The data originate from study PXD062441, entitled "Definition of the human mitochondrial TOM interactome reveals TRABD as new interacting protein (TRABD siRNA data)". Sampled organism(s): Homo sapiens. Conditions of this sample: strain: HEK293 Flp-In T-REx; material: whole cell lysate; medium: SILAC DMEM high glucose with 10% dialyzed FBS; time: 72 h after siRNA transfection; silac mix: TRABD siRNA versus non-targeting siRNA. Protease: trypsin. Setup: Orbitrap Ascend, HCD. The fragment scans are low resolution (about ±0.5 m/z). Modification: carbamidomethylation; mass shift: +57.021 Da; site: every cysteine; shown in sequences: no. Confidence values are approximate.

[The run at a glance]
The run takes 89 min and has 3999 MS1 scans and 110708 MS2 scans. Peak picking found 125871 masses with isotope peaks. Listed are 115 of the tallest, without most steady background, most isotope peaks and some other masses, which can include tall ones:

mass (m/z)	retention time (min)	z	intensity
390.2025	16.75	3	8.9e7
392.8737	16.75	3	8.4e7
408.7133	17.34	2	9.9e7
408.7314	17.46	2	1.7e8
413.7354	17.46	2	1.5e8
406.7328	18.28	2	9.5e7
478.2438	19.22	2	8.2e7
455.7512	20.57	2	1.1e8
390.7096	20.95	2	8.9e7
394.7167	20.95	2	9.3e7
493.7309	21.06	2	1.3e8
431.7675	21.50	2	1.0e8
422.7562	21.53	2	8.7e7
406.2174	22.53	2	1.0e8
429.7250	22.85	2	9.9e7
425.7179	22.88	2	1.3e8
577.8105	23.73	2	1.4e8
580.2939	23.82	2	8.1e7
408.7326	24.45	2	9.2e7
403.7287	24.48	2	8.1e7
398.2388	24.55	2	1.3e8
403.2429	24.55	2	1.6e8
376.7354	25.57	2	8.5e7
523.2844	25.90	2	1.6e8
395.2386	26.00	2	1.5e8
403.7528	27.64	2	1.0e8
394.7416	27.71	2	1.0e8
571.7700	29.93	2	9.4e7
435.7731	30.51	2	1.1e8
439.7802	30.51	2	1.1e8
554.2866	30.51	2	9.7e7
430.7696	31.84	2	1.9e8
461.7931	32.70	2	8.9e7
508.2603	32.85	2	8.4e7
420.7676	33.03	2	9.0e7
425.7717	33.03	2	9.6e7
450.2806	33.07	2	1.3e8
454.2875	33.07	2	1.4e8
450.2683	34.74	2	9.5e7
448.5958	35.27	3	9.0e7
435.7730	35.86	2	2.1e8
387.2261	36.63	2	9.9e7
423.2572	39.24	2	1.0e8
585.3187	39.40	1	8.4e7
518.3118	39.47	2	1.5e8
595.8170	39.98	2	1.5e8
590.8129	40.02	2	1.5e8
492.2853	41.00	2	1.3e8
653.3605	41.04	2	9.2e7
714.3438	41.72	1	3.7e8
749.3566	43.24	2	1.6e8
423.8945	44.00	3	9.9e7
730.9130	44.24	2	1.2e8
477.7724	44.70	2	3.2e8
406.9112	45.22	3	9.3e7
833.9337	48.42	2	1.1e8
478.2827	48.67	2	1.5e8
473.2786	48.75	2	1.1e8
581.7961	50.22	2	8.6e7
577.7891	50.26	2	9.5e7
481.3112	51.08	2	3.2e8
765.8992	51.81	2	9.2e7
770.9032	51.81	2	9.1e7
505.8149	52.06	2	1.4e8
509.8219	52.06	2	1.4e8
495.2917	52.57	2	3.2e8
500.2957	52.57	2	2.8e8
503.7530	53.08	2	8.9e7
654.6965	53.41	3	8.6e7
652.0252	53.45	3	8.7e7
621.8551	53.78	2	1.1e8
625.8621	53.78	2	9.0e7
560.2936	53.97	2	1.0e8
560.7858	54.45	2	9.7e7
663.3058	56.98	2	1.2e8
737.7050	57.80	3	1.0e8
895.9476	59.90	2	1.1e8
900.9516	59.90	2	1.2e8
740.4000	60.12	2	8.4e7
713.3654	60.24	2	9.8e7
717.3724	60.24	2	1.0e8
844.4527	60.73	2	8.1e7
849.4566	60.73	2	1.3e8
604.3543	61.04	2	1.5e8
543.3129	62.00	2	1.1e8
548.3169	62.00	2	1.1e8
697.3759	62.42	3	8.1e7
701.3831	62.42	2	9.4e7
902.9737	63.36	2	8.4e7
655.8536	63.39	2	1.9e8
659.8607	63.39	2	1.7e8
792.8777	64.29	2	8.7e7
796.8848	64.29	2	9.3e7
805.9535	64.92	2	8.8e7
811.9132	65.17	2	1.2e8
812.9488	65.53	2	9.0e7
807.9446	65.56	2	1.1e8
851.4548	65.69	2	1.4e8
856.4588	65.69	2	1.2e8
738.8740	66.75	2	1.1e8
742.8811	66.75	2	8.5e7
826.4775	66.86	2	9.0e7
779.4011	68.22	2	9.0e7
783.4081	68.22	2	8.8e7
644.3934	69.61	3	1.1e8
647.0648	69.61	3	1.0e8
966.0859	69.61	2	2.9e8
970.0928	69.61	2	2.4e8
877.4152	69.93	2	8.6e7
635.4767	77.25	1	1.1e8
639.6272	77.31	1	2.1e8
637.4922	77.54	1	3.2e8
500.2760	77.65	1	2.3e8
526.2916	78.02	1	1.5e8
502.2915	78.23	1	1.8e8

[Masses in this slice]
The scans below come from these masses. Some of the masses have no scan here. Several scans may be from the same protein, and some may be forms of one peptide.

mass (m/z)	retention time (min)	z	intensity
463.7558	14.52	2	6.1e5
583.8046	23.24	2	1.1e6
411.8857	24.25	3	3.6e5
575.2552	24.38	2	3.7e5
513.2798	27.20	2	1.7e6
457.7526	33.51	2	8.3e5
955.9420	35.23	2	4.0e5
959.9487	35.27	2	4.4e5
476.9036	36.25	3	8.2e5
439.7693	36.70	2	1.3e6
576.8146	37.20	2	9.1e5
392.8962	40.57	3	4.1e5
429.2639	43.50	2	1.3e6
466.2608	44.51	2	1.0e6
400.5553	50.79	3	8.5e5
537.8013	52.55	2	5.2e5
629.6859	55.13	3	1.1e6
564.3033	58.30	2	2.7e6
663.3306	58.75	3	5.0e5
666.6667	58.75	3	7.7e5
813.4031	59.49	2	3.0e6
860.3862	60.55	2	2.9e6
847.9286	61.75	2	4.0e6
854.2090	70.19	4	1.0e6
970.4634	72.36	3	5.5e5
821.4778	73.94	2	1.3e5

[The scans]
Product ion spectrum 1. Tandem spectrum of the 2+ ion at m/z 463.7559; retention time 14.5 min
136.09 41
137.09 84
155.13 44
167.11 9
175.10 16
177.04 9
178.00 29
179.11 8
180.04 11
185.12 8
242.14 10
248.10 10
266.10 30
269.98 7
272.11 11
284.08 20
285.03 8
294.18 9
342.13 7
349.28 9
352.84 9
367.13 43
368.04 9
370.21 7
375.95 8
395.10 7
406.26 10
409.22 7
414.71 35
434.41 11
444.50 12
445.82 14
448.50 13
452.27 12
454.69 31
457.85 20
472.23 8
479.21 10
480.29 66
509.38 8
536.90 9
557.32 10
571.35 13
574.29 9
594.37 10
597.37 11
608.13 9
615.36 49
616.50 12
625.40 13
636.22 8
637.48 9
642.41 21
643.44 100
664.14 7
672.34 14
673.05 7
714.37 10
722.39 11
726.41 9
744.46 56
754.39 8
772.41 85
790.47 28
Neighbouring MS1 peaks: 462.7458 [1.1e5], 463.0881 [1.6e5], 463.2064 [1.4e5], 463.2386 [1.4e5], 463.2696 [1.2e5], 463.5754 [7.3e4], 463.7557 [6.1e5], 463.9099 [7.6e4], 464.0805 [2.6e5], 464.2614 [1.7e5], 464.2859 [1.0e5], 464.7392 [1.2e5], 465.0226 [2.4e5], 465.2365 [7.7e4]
Sequence: R[Label:13C(6)15N(4)]AELYEK[Label:13C(6)15N(2)]
ID confidence: near certain, 98%
Other candidates: none in contention
Annotated peaks: immonium Y at 136.09; y1-H2O at 137.09; y1 at 155.13; y2 at 284.08; b3-H2O at 349.28; b3 at 367.13; b3 13C at 368.04; precursor-H2O++ at 454.69; b4 at 480.29; b5-H2O at 625.40; b5 at 643.44; y5-NH3 at 672.34; b6-H2O at 754.39; b6 at 772.41

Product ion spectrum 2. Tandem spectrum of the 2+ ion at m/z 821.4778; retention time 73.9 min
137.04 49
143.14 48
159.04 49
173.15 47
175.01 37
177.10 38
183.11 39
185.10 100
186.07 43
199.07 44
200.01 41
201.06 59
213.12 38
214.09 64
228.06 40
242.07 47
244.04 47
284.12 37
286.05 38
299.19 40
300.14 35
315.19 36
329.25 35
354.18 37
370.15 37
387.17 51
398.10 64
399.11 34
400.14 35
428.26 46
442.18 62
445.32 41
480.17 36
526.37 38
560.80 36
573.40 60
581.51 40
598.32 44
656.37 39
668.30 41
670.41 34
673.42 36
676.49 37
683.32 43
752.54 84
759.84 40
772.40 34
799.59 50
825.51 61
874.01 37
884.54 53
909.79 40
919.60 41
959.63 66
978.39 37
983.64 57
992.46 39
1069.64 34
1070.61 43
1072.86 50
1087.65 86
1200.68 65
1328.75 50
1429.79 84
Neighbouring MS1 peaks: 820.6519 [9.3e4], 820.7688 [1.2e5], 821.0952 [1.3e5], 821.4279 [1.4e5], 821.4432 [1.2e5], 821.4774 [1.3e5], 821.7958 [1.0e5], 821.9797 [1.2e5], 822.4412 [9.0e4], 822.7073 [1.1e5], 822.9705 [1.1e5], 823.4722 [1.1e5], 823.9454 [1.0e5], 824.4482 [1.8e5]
Sequence: VITGALQCLIWVLR
ID confidence: near certain, 99%
Other candidates: none in contention
Annotated peaks: immonium W at 159.04; y1 at 175.01; a2 at 185.10; b2 at 213.12; y3 at 387.17; b5 at 442.18; y4 at 573.40; b7 at 683.32; y6 at 799.59; y7 at 959.63; b10 at 1069.64; y8 at 1087.65; y9 at 1200.68; y11 at 1328.75; y12 at 1429.79

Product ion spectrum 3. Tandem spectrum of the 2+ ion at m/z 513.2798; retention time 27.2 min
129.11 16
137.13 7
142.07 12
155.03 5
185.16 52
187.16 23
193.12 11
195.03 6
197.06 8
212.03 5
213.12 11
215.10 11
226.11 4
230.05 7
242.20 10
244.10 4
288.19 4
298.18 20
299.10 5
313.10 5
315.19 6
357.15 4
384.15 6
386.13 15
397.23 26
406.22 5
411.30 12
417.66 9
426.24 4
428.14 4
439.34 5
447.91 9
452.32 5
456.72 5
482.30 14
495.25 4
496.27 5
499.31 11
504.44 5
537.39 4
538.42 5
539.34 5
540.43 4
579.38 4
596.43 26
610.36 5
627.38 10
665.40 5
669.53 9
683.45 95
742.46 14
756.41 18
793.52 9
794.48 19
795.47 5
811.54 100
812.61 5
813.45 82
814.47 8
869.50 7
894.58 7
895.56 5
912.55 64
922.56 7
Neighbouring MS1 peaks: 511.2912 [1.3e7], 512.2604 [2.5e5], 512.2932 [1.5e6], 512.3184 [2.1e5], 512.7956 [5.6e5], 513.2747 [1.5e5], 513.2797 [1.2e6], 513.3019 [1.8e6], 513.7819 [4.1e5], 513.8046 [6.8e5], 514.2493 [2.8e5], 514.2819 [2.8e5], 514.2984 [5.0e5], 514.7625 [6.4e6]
Sequence: IVADQLCAK[Label:13C(6)15N(2)]
ID confidence: near certain, 99%
Other candidates: none in contention
Annotated peaks: y1-H2O at 137.13; y1 at 155.03; a2 at 185.16; b2 at 213.12; y2 at 226.11; y3 at 386.13; y8-H2O++ at 447.91; y4-NH3 at 482.30; y4 at 499.31; precursor-H2O++ at 504.44; y5-NH3 at 610.36; y5 at 627.38; y6 at 742.46; y7 at 813.45; y7 13C at 814.47; y8-H2O at 894.58; y8 at 912.55

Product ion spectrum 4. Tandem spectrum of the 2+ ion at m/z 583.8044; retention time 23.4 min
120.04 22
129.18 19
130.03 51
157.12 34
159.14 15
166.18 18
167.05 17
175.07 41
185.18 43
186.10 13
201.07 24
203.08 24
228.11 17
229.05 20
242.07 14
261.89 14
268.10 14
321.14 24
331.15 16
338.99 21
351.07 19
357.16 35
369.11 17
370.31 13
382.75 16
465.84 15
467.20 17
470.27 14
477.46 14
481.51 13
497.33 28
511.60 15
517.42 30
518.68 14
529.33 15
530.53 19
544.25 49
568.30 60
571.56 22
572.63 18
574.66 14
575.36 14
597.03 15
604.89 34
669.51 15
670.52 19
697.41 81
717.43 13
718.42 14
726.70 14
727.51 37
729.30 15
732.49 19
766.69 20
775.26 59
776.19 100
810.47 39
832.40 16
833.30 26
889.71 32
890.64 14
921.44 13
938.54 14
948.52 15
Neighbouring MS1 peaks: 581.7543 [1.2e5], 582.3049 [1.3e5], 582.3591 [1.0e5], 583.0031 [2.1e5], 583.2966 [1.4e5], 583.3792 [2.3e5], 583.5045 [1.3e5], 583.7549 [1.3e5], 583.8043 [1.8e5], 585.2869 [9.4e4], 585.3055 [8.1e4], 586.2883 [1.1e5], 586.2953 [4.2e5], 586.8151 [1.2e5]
Sequence: VEQIEAGTPGR[Label:13C(6)15N(4)]
ID confidence: near certain, 99%
Other candidates: none in contention
Annotated peaks: y1 at 185.18; a2 at 201.07; b2 at 229.05; y2 at 242.07; b3 at 357.16; b4 at 470.27; y5 at 497.33; y6 at 568.30; b6 at 670.52; y7 at 697.41; b7 at 727.51; y8 at 810.47; y9 at 938.54

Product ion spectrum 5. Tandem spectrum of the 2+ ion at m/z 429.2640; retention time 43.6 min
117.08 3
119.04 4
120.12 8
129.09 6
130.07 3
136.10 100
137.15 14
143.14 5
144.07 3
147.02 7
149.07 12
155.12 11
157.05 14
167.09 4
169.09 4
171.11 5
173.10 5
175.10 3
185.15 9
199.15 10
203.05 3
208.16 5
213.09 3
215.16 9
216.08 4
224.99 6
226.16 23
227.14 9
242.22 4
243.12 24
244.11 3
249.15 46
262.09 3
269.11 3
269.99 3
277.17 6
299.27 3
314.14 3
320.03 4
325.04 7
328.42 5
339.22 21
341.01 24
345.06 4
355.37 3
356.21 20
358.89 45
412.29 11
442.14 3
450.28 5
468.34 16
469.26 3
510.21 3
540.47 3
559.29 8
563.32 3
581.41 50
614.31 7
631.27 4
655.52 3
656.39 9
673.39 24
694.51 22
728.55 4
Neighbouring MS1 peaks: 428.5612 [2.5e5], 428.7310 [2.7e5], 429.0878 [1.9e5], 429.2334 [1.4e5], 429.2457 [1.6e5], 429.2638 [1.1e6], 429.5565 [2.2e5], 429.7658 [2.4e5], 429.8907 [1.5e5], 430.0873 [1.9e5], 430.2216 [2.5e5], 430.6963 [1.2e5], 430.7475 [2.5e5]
Sequence: YLIEIAK[Label:13C(6)15N(2)]
ID confidence: near certain, 99%
Other candidates: none in contention
Annotated peaks: y1 at 155.12; y2-H2O at 208.16; y2 at 226.16; a2 at 249.15; b2 at 277.17; y3 at 339.22; y4-H2O at 450.28; y4 at 468.34; y4 13C at 469.26; y5-H2O at 563.32; y5 at 581.41; b5-H2O at 614.31; y6 at 694.51

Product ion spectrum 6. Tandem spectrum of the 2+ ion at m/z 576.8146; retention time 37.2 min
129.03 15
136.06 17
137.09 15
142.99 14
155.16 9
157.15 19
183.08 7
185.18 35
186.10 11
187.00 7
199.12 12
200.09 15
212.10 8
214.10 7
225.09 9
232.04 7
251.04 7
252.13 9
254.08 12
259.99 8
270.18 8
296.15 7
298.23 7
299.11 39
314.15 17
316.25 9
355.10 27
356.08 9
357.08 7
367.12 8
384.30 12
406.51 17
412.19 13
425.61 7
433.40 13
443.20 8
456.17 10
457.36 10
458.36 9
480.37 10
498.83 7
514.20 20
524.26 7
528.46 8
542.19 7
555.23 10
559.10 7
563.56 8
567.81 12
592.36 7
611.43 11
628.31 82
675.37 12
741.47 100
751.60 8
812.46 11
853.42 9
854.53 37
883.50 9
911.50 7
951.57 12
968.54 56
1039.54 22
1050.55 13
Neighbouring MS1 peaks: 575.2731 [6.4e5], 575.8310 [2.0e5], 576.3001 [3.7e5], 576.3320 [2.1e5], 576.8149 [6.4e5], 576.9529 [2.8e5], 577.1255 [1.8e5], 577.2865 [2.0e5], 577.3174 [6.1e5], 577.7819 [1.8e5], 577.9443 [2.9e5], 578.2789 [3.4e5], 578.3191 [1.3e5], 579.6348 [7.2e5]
Sequence: LANLINAEER[Label:13C(6)15N(4)]
ID confidence: near certain, 99%
Other candidates: none in contention
Annotated peaks: a2 at 157.15; y1 or b2 at 185.18; y2-H2O at 296.15; b3 at 299.11; y2 at 314.15; a4 at 384.30; b4 at 412.19; y3 at 443.20; y4 at 514.20; precursor-H2O++ at 567.81; y5 at 628.31; y6 at 741.47; y7 at 854.53; b9-NH3 or y8-NH3 at 951.57; y8 at 968.54; y9 at 1039.54

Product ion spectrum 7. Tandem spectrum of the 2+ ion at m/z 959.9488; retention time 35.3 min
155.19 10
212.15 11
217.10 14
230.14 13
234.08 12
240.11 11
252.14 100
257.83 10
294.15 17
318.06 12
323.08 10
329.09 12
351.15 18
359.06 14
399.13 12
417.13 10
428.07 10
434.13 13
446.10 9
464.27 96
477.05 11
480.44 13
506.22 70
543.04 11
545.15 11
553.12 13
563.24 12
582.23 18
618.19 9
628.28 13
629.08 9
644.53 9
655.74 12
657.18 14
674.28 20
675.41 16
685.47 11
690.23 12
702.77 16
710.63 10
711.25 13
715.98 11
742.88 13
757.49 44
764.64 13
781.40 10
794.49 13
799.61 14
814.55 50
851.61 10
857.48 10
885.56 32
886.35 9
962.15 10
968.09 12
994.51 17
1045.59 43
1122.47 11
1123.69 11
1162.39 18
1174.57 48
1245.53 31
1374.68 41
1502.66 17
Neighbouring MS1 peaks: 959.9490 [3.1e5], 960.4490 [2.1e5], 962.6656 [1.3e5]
Sequence: VTDTQEAECAGPPVPDPK[Label:13C(6)15N(2)]
ID confidence: near certain, 99%
Other candidates: none in contention
Annotated peaks: y1 at 155.19; y2-H2O at 234.08; y2 at 252.14; b4-H2O at 399.13; b4 at 417.13; y4 at 464.27; b5 at 545.15; y5 at 563.24; b6-NH3 at 657.18; b6 at 674.28; y7 at 757.49; y8 at 814.55; b8-NH3 at 857.48; y9 at 885.56; y10 at 1045.59; b11 at 1162.39; y11 at 1174.57; y12 at 1245.53; y13 at 1374.68; y14 at 1502.66

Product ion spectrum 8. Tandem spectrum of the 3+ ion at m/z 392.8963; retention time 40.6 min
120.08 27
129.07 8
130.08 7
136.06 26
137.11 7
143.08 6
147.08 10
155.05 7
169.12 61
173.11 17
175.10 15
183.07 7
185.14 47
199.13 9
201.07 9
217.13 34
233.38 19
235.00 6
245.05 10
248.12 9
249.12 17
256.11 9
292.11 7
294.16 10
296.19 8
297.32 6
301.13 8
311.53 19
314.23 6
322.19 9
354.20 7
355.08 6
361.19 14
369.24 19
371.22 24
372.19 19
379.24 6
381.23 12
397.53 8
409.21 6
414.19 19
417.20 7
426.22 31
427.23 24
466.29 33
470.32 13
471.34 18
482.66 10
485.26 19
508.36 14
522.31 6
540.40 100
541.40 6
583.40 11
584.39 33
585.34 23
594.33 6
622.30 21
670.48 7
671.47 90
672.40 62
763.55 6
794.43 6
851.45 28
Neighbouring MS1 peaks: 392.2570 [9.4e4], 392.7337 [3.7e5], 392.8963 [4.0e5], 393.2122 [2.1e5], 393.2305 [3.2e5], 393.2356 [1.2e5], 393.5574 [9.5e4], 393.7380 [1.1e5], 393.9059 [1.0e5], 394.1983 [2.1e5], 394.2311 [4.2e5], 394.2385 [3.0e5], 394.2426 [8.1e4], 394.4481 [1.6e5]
Sequence: LYHPTVPLAR[Label:13C(6)15N(4)]
ID confidence: near certain, 98%
Other candidates: none in contention
Annotated peaks: immonium Y at 136.06; y1 at 185.14; a2 at 249.12; y2 at 256.11; y3 at 369.24; b3 at 414.19; y4 at 466.29; b5-H2O at 594.33; y7 at 763.55

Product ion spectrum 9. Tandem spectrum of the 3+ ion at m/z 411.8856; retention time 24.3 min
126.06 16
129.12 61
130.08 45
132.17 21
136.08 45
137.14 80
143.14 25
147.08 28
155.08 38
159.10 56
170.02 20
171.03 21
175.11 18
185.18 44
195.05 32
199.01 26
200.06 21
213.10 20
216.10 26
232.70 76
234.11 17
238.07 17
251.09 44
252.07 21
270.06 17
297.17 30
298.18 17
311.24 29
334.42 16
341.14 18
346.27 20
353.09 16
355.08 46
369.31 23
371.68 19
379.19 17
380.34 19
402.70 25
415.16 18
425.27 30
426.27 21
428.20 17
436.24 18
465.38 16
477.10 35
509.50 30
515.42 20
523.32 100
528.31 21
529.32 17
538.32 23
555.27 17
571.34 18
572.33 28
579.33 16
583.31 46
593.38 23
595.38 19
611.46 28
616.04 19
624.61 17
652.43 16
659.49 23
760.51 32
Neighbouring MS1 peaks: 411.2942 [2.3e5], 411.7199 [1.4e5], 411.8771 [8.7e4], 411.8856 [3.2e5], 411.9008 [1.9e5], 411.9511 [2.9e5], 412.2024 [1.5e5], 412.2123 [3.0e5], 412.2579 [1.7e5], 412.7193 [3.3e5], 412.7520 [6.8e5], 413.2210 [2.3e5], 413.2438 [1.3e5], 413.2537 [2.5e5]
Sequence: ESAWTK[Label:13C(6)15N(2)]PDGVK[Label:13C(6)15N(2)]
ID confidence: near certain, 99%
Other candidates: none in contention
Annotated peaks: y1-H2O at 137.14; y1 at 155.08; immonium W at 159.10; y3 at 311.24; y9++ at 509.50; y5 at 523.32; y6 at 659.49; y7 at 760.51

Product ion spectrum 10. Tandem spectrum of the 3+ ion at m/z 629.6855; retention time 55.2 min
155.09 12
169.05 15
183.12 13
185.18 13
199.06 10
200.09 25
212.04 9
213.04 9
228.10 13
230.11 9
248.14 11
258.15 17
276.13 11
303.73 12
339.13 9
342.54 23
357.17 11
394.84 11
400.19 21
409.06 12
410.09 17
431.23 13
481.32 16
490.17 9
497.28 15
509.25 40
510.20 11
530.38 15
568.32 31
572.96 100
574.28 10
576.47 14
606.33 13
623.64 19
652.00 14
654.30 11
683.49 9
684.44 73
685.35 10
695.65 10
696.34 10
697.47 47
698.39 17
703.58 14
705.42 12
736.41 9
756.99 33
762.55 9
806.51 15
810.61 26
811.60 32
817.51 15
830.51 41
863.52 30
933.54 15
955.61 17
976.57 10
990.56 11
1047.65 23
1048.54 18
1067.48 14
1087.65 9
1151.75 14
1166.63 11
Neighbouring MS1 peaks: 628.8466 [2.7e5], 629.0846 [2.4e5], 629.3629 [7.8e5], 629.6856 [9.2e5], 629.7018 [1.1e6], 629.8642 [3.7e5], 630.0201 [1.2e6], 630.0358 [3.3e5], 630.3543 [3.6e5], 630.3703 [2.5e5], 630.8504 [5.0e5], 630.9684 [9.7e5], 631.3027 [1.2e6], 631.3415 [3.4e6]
Compared with scan 4, the neutral mass is about 720.44 Da heavier. Recurring here: that scan's y1, y5, y6, y7 and y8.
Sequence: QFVPIK[Label:13C(6)15N(2)]VEQIEAGTPGR[Label:13C(6)15N(4)]
ID confidence: near certain, 99%
Other candidates: none in contention
Annotated peaks: y1 at 185.18; a2 at 248.14; b2-H2O at 258.15; b2 at 276.13; y3 at 339.13; y5 at 497.28; y6 at 568.32; b12++ at 696.34; y7 at 697.47; y7 13C at 698.39; b6-H2O at 703.58; y14++ at 756.99; y15++ at 806.51; y8 at 810.61; y10 at 1067.48; y11 at 1166.63

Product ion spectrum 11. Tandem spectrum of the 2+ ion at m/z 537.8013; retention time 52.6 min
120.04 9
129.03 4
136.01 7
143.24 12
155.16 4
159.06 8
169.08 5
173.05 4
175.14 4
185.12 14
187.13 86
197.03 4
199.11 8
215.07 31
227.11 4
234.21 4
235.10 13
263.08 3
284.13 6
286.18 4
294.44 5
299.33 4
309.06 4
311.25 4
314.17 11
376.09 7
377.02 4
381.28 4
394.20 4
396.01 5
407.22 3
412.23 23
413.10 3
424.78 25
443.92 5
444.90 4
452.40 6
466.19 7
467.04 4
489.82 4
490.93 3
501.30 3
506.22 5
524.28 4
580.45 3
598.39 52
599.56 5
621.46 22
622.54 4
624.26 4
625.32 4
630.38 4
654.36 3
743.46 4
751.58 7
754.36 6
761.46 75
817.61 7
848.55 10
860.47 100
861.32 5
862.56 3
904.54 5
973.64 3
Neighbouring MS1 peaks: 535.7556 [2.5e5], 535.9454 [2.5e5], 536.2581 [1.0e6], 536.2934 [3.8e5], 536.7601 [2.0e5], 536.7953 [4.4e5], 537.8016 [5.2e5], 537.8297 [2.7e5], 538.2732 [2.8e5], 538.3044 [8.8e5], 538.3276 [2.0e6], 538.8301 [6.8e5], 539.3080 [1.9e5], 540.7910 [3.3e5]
Sequence: TIVYWGIGR[Label:13C(6)15N(4)]
ID confidence: near certain, 99%
Other candidates: none in contention
Annotated peaks: immonium Y at 136.01; immonium W at 159.06; y1 at 185.12; a2 at 187.13; b2-H2O at 197.03; b2 at 215.07; a3 at 286.18; b3 at 314.17; y4-H2O at 394.20; y4 at 412.23; y4 13C at 413.10; y5 at 598.39; y5 13C at 599.56; y6 at 761.46; y7 at 860.47; y7 13C at 861.32; y8 at 973.64

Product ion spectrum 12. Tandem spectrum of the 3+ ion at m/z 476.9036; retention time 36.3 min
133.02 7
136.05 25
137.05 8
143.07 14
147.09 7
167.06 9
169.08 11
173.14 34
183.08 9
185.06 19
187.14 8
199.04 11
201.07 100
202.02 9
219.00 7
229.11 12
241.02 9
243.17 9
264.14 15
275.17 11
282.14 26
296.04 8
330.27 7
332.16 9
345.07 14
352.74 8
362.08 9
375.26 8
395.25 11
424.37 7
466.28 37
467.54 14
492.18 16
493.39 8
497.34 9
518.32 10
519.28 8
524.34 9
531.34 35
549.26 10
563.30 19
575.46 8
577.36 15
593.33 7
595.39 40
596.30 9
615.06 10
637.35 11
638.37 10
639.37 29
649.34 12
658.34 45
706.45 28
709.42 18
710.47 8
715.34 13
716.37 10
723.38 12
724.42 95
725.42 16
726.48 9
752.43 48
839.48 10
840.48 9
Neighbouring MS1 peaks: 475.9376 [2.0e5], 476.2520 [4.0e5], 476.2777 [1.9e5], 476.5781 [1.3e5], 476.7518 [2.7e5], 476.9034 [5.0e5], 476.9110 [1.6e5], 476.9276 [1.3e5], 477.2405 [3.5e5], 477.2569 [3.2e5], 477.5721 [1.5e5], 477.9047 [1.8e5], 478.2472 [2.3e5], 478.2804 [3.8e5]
Sequence: LSR[Label:13C(6)15N(4)]PLECACFR[Label:13C(6)15N(4)]
ID confidence: near certain, 99%
Other candidates: none in contention
Annotated peaks: a2 at 173.14; b2-H2O at 183.08; y1 at 185.06; b2 at 201.07; y4++ at 282.14; y2 at 332.16; y5++ at 362.08; y3 at 492.18; b9++ at 549.26; y4 at 563.30; b5 at 577.36; y9++ at 615.06; y10++ at 658.34; b6 at 706.45; y5 at 723.38

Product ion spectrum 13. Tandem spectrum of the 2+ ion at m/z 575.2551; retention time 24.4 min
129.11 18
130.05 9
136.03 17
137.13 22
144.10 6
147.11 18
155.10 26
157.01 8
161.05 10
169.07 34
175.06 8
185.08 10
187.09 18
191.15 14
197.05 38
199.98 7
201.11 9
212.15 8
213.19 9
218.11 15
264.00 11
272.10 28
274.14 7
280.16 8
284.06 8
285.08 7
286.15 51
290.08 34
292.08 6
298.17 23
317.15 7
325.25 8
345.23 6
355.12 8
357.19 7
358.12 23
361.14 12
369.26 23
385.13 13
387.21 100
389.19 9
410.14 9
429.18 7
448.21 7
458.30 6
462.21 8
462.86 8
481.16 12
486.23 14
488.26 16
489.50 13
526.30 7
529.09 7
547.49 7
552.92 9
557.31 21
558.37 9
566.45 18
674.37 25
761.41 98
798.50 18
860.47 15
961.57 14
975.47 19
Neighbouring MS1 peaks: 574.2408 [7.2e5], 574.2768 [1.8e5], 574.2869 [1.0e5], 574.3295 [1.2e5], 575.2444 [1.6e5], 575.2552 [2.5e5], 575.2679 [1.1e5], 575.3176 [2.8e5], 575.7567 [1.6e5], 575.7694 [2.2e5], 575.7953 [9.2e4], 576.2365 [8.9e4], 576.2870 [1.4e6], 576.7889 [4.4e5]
Sequence: SSDVSWSDTR[Label:13C(6)15N(4)]
ID confidence: near certain, 99%
Other candidates: none in contention
Annotated peaks: a2 at 147.11; b2-H2O at 157.01; b2 at 175.06; y1 at 185.08; b3-H2O at 272.10; y2 at 286.15; b3 at 290.08; a4 at 361.14; b4 at 389.19; a5 at 448.21; b5-H2O at 458.30; y4 at 488.26; precursor-H2O++ at 566.45; y5 at 674.37; y6 at 761.41; y7 at 860.47; y8 at 975.47

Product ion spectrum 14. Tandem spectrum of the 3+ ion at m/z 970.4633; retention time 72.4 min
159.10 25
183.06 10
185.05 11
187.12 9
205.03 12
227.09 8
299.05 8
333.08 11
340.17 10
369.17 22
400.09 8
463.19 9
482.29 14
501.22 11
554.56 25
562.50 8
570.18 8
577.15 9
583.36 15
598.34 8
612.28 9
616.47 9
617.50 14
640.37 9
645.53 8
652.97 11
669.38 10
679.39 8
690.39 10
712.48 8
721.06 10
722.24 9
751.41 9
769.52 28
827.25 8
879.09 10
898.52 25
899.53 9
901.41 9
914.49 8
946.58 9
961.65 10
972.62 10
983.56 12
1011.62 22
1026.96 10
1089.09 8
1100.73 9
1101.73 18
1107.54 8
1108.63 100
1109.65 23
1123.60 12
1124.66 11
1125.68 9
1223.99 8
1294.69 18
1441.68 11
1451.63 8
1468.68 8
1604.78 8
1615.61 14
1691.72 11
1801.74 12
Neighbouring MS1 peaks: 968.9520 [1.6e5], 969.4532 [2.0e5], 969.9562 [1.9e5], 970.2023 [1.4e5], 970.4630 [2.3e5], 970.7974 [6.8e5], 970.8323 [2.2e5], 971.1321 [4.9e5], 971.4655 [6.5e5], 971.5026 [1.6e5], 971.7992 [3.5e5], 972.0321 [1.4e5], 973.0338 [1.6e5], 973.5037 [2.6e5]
Sequence: FGEENIEVYHSYFWPLEWTIPSR[Label:13C(6)15N(4)]
ID confidence: near certain, 99%
Other candidates: none in contention
Annotated peaks: immonium W at 159.10; y1 or y3++ at 185.05; b2-H2O at 187.12; b2 at 205.03; y3 at 369.17; b4 at 463.19; y4 at 482.29; b5 at 577.15; y5 at 583.36; b6 at 690.39; y11-H2O++ at 712.48; y6-H2O at 751.41; y6 at 769.52; y7 at 898.52; y7 13C at 899.53; b14++ or b8-NH3 at 901.41; y8 at 1011.62; y17-H2O++ at 1101.73; y9 at 1108.63; y9 13C at 1109.65; y19++ at 1223.99; y10 at 1294.69; y11 at 1441.68; b12-NH3 at 1451.63; b12 at 1468.68; y12 at 1604.78; b13 at 1615.61; y13 at 1691.72; b14 at 1801.74

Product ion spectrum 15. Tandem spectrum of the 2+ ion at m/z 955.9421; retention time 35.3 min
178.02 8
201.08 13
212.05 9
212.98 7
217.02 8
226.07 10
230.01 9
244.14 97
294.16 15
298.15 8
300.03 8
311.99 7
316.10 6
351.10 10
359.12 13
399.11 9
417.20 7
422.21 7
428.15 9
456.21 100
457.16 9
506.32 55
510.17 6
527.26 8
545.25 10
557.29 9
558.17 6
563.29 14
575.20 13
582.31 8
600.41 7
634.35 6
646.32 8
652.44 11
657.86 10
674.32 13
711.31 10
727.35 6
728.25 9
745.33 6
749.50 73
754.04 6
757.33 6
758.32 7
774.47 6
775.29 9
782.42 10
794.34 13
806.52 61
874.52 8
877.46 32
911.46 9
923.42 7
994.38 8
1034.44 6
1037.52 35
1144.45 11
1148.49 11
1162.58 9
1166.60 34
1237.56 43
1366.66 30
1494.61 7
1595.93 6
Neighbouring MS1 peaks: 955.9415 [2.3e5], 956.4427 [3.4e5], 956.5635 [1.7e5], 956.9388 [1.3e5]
Against scan 7, the neutral mass is about 8.01 Da lighter. The peaks in common include that scan's b4, b5, b6 and b11. Shifted by that mass: that scan's y2 to 244.14, y4 to 456.21, y7 to 749.50, y8 to 806.52, y9 to 877.46.
Sequence: VTDTQEAECAGPPVPDPK
ID confidence: near certain, 99%
Other candidates: none in contention
Annotated peaks: b2 at 201.08; y2-H2O at 226.07; y2 at 244.14; b3-H2O at 298.15; b3 at 316.10; y3 at 359.12; b4-H2O at 399.11; b4 at 417.20; y4 at 456.21; y4 13C at 457.16; y10-H2O++ at 510.17; b5-H2O at 527.26; b5 at 545.25; y6-H2O at 634.35; a6 at 646.32; y6 at 652.44; b6 at 674.32; b7-H2O at 727.35; b7-NH3 at 728.25; b7 at 745.33; y7 at 749.50; y8 at 806.52; b8 at 874.52; y9 at 877.46; b9 at 1034.44; y10 at 1037.52; b11-H2O at 1144.45; y11-H2O at 1148.49; b11 at 1162.58; y11 at 1166.60; y12 at 1237.56; y13 at 1366.66; y14 at 1494.61; y15 at 1595.93

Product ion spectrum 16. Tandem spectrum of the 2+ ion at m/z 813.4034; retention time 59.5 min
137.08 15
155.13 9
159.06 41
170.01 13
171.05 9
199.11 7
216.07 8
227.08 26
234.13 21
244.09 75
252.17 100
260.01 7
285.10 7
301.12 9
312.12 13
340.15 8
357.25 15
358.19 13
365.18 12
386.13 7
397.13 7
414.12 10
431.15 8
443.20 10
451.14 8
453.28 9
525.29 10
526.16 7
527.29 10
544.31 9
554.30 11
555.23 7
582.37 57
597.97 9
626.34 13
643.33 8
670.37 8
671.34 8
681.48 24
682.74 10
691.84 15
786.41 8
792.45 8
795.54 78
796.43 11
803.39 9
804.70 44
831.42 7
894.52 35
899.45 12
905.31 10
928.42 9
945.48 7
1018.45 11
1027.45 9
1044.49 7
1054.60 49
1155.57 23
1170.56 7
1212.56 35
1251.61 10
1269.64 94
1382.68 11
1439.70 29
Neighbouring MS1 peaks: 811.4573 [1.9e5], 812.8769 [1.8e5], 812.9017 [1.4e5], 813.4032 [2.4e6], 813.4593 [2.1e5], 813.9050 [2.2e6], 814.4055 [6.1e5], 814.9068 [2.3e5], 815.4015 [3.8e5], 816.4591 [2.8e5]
Sequence: WGLGGTCVNVGCIPK[Label:13C(6)15N(2)]
ID confidence: near certain, 99%
Other candidates: none in contention
Annotated peaks: y1-H2O at 137.08; y1 at 155.13; a2 at 216.07; b2-NH3 at 227.08; y2-H2O at 234.13; b2 at 244.09; y2 at 252.17; b3-NH3 at 340.15; b3 at 357.25; y3 at 365.18; a4 at 386.13; b4-NH3 at 397.13; b4 at 414.12; a5 at 443.20; b5-H2O at 453.28; y4 at 525.29; a6 at 544.31; b6-H2O at 554.30; y5 at 582.37; y11-H2O++ at 597.97; y12-H2O++ at 626.34; y6 at 681.48; y13++ at 691.84; y7 at 795.54; y7 13C at 796.43; a8 at 803.39; precursor-H2O++ at 804.70; b8 at 831.42; y8 at 894.52; b9-NH3 at 928.42; b9 at 945.48; b10-NH3 at 1027.45; b10 at 1044.49; y9 at 1054.60; y10 at 1155.57; y11 at 1212.56; y12-H2O at 1251.61; y12 at 1269.64; y13 at 1382.68; y14 at 1439.70

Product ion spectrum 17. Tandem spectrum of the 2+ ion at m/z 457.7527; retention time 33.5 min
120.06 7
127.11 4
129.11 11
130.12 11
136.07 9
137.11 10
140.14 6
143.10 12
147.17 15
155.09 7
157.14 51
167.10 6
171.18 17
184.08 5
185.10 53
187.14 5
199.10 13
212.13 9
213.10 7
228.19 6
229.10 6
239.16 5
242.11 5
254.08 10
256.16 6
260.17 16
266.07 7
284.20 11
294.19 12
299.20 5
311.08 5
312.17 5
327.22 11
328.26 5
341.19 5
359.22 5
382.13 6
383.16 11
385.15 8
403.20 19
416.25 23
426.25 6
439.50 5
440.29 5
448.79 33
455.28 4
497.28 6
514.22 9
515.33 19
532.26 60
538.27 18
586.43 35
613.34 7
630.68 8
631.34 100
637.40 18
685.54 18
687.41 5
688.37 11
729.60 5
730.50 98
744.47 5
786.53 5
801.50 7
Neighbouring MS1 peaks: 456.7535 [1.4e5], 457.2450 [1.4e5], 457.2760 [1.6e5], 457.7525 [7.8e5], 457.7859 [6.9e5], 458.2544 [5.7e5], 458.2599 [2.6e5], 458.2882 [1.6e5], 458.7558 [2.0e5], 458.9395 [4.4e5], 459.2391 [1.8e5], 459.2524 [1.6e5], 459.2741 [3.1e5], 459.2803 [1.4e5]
Sequence: ALLSDMVR[Label:13C(6)15N(4)]
ID confidence: toss-up, 40%
Other candidates: none in contention
Annotated peaks: a2 at 157.14; y1 or b2 at 185.10; y2 at 284.20; b4 at 385.15; precursor-H2O++ at 448.79; b6-H2O at 613.34; b6 at 631.34; y6 or b7 at 730.50

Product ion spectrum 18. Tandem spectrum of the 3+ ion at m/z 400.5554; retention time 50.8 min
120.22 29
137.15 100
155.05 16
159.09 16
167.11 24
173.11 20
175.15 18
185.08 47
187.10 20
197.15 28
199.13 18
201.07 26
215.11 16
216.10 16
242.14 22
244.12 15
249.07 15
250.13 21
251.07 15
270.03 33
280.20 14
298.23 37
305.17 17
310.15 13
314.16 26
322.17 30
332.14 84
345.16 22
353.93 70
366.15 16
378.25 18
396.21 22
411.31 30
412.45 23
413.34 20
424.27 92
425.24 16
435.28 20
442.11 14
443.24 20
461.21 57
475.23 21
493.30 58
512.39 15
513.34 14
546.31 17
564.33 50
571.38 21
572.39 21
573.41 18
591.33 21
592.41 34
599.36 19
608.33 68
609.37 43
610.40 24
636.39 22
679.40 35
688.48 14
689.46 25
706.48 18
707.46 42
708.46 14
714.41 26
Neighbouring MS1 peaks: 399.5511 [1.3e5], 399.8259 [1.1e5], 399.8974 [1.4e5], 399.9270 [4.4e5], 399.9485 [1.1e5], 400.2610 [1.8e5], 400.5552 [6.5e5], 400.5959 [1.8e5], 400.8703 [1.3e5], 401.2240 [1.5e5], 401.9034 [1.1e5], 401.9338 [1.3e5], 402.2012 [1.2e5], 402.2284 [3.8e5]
Sequence: K[Label:13C(6)15N(2)]LQDVFEFR[Label:13C(6)15N(4)]
ID confidence: near certain, 99%
Other candidates: none in contention
Annotated peaks: immonium F at 120.22; y1 at 185.08; b2 at 250.13; y2-H2O at 314.16; y2 at 332.14; b3 at 378.25; y3-H2O at 443.24; y3 at 461.21; b4 at 493.30; b5 at 592.41; y4 at 608.33; y5 at 707.46; y5 13C at 708.46

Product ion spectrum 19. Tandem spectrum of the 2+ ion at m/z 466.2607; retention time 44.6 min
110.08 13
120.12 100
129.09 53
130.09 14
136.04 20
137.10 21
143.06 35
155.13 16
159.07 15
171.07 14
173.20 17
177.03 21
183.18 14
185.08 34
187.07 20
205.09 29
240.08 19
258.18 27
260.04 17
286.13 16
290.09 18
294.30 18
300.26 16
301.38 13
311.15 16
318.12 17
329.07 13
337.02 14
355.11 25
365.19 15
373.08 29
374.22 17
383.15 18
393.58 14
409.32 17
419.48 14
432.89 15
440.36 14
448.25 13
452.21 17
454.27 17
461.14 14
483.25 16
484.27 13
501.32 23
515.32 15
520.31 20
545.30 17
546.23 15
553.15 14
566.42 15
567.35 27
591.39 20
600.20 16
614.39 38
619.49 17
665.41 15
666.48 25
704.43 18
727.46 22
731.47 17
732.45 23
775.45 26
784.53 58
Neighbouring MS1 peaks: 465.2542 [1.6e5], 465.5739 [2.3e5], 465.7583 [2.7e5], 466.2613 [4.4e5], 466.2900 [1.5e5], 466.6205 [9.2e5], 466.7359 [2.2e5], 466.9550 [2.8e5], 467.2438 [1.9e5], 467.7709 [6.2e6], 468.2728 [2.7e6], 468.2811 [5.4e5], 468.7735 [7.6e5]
Sequence: FGLIQSMK[Label:13C(6)15N(2)]
ID confidence: near certain, 99%
Other candidates: none in contention
Annotated peaks: y1 at 155.13; b2-H2O at 187.07; b2 at 205.09; y2 at 286.13; b3-H2O at 300.26; b3 at 318.12; y3 at 373.08; y4-H2O at 483.25; y4 at 501.32; y5 at 614.39; y6 at 727.46; y7 at 784.53

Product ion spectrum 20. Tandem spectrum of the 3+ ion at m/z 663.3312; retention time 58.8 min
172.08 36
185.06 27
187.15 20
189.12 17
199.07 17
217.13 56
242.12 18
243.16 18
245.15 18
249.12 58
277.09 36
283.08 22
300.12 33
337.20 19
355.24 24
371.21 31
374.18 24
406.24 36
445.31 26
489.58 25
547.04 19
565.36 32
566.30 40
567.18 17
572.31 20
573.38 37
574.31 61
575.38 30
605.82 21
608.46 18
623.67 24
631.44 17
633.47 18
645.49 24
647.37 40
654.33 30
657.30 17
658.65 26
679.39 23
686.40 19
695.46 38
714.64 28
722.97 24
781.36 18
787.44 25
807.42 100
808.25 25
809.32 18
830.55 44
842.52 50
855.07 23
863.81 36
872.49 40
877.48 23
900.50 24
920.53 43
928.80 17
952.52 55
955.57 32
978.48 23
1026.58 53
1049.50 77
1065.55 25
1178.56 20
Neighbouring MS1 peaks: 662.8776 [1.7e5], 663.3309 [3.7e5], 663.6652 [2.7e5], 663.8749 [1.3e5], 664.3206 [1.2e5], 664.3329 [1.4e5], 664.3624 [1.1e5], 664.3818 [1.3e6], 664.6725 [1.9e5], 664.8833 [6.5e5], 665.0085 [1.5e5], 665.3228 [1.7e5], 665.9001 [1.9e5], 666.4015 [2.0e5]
Sequence: MIEAVQNHIGSLNWGYR
ID confidence: near certain, 99%
Other candidates: none in contention
Annotated peaks: a2 at 217.13; b2 at 245.15; b3 at 374.18; b4 at 445.31; b12++ at 647.37; b6-H2O at 654.33; y11++ at 658.65; y5 at 695.46; y12++ at 722.97; y15++ at 872.49; y7-H2O at 877.48; y16++ at 928.80; y8 at 952.52; y9 at 1065.55

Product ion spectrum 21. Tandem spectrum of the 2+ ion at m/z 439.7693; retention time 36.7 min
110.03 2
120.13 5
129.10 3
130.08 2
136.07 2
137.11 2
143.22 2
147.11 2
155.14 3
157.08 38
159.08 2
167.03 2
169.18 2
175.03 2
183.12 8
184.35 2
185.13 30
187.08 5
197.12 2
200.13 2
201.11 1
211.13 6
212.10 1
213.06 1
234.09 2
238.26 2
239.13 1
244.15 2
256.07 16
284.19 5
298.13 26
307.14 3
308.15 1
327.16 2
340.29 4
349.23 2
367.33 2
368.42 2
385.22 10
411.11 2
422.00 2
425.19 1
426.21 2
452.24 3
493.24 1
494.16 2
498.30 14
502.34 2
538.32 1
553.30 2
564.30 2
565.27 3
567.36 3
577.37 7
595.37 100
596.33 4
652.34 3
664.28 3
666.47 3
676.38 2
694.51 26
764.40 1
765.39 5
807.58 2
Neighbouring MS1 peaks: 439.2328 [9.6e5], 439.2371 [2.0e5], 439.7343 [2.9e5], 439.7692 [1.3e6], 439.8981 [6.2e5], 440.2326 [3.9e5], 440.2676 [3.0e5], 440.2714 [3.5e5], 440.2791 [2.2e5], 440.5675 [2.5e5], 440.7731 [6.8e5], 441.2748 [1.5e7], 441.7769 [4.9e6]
Sequence: AIVPLEAR[Label:13C(6)15N(4)]
ID confidence: near certain, 99%
Other candidates: none in contention
Annotated peaks: a2 at 157.08; y1 or b2 at 185.13; y2-H2O at 238.26; y2 or a3 at 256.07; b3 at 284.19; y5++ at 298.13; y3 at 385.22; y4 at 498.30; y5-H2O at 577.37; y5 at 595.37; y5 13C at 596.33; a7 at 666.47; y6 or b7 at 694.51

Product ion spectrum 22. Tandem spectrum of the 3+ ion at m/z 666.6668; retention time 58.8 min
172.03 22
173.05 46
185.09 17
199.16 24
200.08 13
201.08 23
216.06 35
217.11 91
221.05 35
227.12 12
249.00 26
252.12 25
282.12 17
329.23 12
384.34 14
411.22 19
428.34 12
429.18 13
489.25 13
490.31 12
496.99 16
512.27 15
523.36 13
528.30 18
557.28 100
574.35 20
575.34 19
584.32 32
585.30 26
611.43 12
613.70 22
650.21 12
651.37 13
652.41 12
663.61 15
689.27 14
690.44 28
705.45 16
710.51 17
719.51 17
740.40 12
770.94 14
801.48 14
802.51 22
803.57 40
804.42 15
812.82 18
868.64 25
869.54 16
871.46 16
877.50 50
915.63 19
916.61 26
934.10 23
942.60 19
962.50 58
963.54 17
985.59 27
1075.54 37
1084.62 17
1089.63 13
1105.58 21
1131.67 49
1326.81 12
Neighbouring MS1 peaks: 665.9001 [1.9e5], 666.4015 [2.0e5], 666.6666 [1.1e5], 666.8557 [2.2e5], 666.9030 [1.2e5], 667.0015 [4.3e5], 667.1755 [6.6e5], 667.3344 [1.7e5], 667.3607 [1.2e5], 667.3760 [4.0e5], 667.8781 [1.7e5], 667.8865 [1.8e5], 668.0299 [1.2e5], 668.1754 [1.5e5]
Relative to scan 20, this peptide measures about 10.01 Da heavier. Shifted by that mass, divided by the ion's charge: scan 20's y5 to 705.45, y8 to 962.50, y9 to 1075.54, y15++ to 877.50, y16++ to 934.10.
Sequence: MIEAVQNHIGSLNWGYR[Label:13C(6)15N(4)]
ID confidence: near certain, 99%
Other candidates: none in contention
Annotated peaks: y1 at 185.09; a2 at 217.11; b2-H2O at 227.12; y4-NH3 at 574.35; y5 at 705.45; y6-NH3 at 801.48; y14++ at 812.82; y15++ at 877.50; y16++ at 934.10; y8 at 962.50; y8 13C at 963.54; y9 at 1075.54; y11 at 1326.81

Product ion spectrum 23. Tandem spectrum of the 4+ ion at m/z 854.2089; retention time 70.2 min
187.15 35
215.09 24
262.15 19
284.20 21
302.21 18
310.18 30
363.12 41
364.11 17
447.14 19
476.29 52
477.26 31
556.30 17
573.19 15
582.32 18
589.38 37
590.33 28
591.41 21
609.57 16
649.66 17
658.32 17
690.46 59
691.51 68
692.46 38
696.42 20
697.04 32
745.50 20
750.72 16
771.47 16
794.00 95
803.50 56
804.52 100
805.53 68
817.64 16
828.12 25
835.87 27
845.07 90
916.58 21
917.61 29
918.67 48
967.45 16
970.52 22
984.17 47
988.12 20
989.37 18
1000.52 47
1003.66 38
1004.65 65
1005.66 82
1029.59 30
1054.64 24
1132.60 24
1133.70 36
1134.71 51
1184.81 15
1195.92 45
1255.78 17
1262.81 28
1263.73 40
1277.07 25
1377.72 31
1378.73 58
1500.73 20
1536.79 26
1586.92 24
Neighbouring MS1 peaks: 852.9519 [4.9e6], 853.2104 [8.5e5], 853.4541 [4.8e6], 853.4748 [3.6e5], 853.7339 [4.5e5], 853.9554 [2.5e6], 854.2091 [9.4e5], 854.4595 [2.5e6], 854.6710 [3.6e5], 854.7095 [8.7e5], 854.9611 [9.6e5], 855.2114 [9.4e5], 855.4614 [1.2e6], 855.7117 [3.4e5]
Sequence: LTISPDYAYGATGHPGIIPPHATLVFDVELLK[Label:13C(6)15N(2)]
ID confidence: very likely, 90%
Other candidates: none in contention
Annotated peaks: a2 at 187.15; b2 at 215.09; b3-H2O at 310.18; y5 at 609.57; y12++ at 697.04; y13++ at 745.50; y14++ at 794.00; y8 at 970.52; y18++ at 984.17; y28+++ at 1000.52; y29+++ at 1029.59; y10 at 1184.81; y23++ at 1195.92; y11 at 1255.78; y24++ at 1277.07; y28++ at 1500.73; y14 at 1586.92

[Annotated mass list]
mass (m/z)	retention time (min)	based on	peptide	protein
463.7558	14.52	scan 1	R[Label:13C(6)15N(4)]AELYEK[Label:13C(6)15N(2)]	TTC1
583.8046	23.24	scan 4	VEQIEAGTPGR[Label:13C(6)15N(4)]	TXNRD1
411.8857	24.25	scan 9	ESAWTK[Label:13C(6)15N(2)]PDGVK[Label:13C(6)15N(2)]	TCERG1
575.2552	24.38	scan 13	SSDVSWSDTR[Label:13C(6)15N(4)]	TCERG1
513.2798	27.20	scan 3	IVADQLCAK[Label:13C(6)15N(2)]	IST1
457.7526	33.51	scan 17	ALLSDMVR[Label:13C(6)15N(4)] (only a guess)	TCERG1, if the peptide is right
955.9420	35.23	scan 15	VTDTQEAECAGPPVPDPK	TTC1
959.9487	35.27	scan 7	VTDTQEAECAGPPVPDPK[Label:13C(6)15N(2)]	TTC1
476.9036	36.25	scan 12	LSR[Label:13C(6)15N(4)]PLECACFR[Label:13C(6)15N(4)]	RRAGA
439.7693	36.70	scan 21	AIVPLEAR[Label:13C(6)15N(4)]	TCERG1
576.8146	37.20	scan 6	LANLINAEER[Label:13C(6)15N(4)]	MSH6
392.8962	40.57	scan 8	LYHPTVPLAR[Label:13C(6)15N(4)]	RIOX2
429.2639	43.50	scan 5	YLIEIAK[Label:13C(6)15N(2)]	IST1
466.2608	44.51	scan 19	FGLIQSMK[Label:13C(6)15N(2)]	IST1
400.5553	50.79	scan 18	K[Label:13C(6)15N(2)]LQDVFEFR[Label:13C(6)15N(4)]	BRD2
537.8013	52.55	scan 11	TIVYWGIGR[Label:13C(6)15N(4)]	MSH6
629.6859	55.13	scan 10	QFVPIK[Label:13C(6)15N(2)]VEQIEAGTPGR[Label:13C(6)15N(4)]	TXNRD1
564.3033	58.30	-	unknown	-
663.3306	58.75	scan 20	MIEAVQNHIGSLNWGYR	TXNRD1
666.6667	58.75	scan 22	MIEAVQNHIGSLNWGYR[Label:13C(6)15N(4)]	TXNRD1
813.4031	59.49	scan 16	WGLGGTCVNVGCIPK[Label:13C(6)15N(2)]	TXNRD1 (or a close relative)
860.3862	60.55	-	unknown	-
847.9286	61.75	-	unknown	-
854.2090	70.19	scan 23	LTISPDYAYGATGHPGIIPPHATLVFDVELLK[Label:13C(6)15N(2)]	FKBP1A (or a close relative)
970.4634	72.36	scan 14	FGEENIEVYHSYFWPLEWTIPSR[Label:13C(6)15N(4)]	TXNRD1
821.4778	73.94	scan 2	VITGALQCLIWVLR	UTP20

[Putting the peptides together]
- Scans 1, 7 and 15: 2 peptides of Tetratricopeptide repeat protein 1 (TTC1, Q99614). These scans cover residues 20-37 and 195-201 of its 292 residues.
- Scans 3, 5 and 19: 3 peptides of IST1 homolog (IST1, P53990). These scans cover residues 83-90, 119-127 and 165-171 of its 364 residues.
- Scans 4, 10, 14, 16, 20 and 22: 5 peptides of Thioredoxin reductase 1, cytoplasmic (TXNRD1, Q16881). These scans cover residues 203-217, 251-267, 400-416 and 544-566 of its 649 residues. 1 of the peptides could also come from a close relative.
- Scans 6 and 11: 2 peptides of DNA mismatch repair protein Msh6 (MSH6, P52701). These scans cover residues 966-974 and 1015-1024 of its 1360 residues.
- Scans 9, 13 and 21: 3 peptides of Transcription elongation regulator 1 (TCERG1, O14776). These scans cover residues 156-166, 655-662 and 913-922 of its 1098 residues. Scan 17 may belong here too.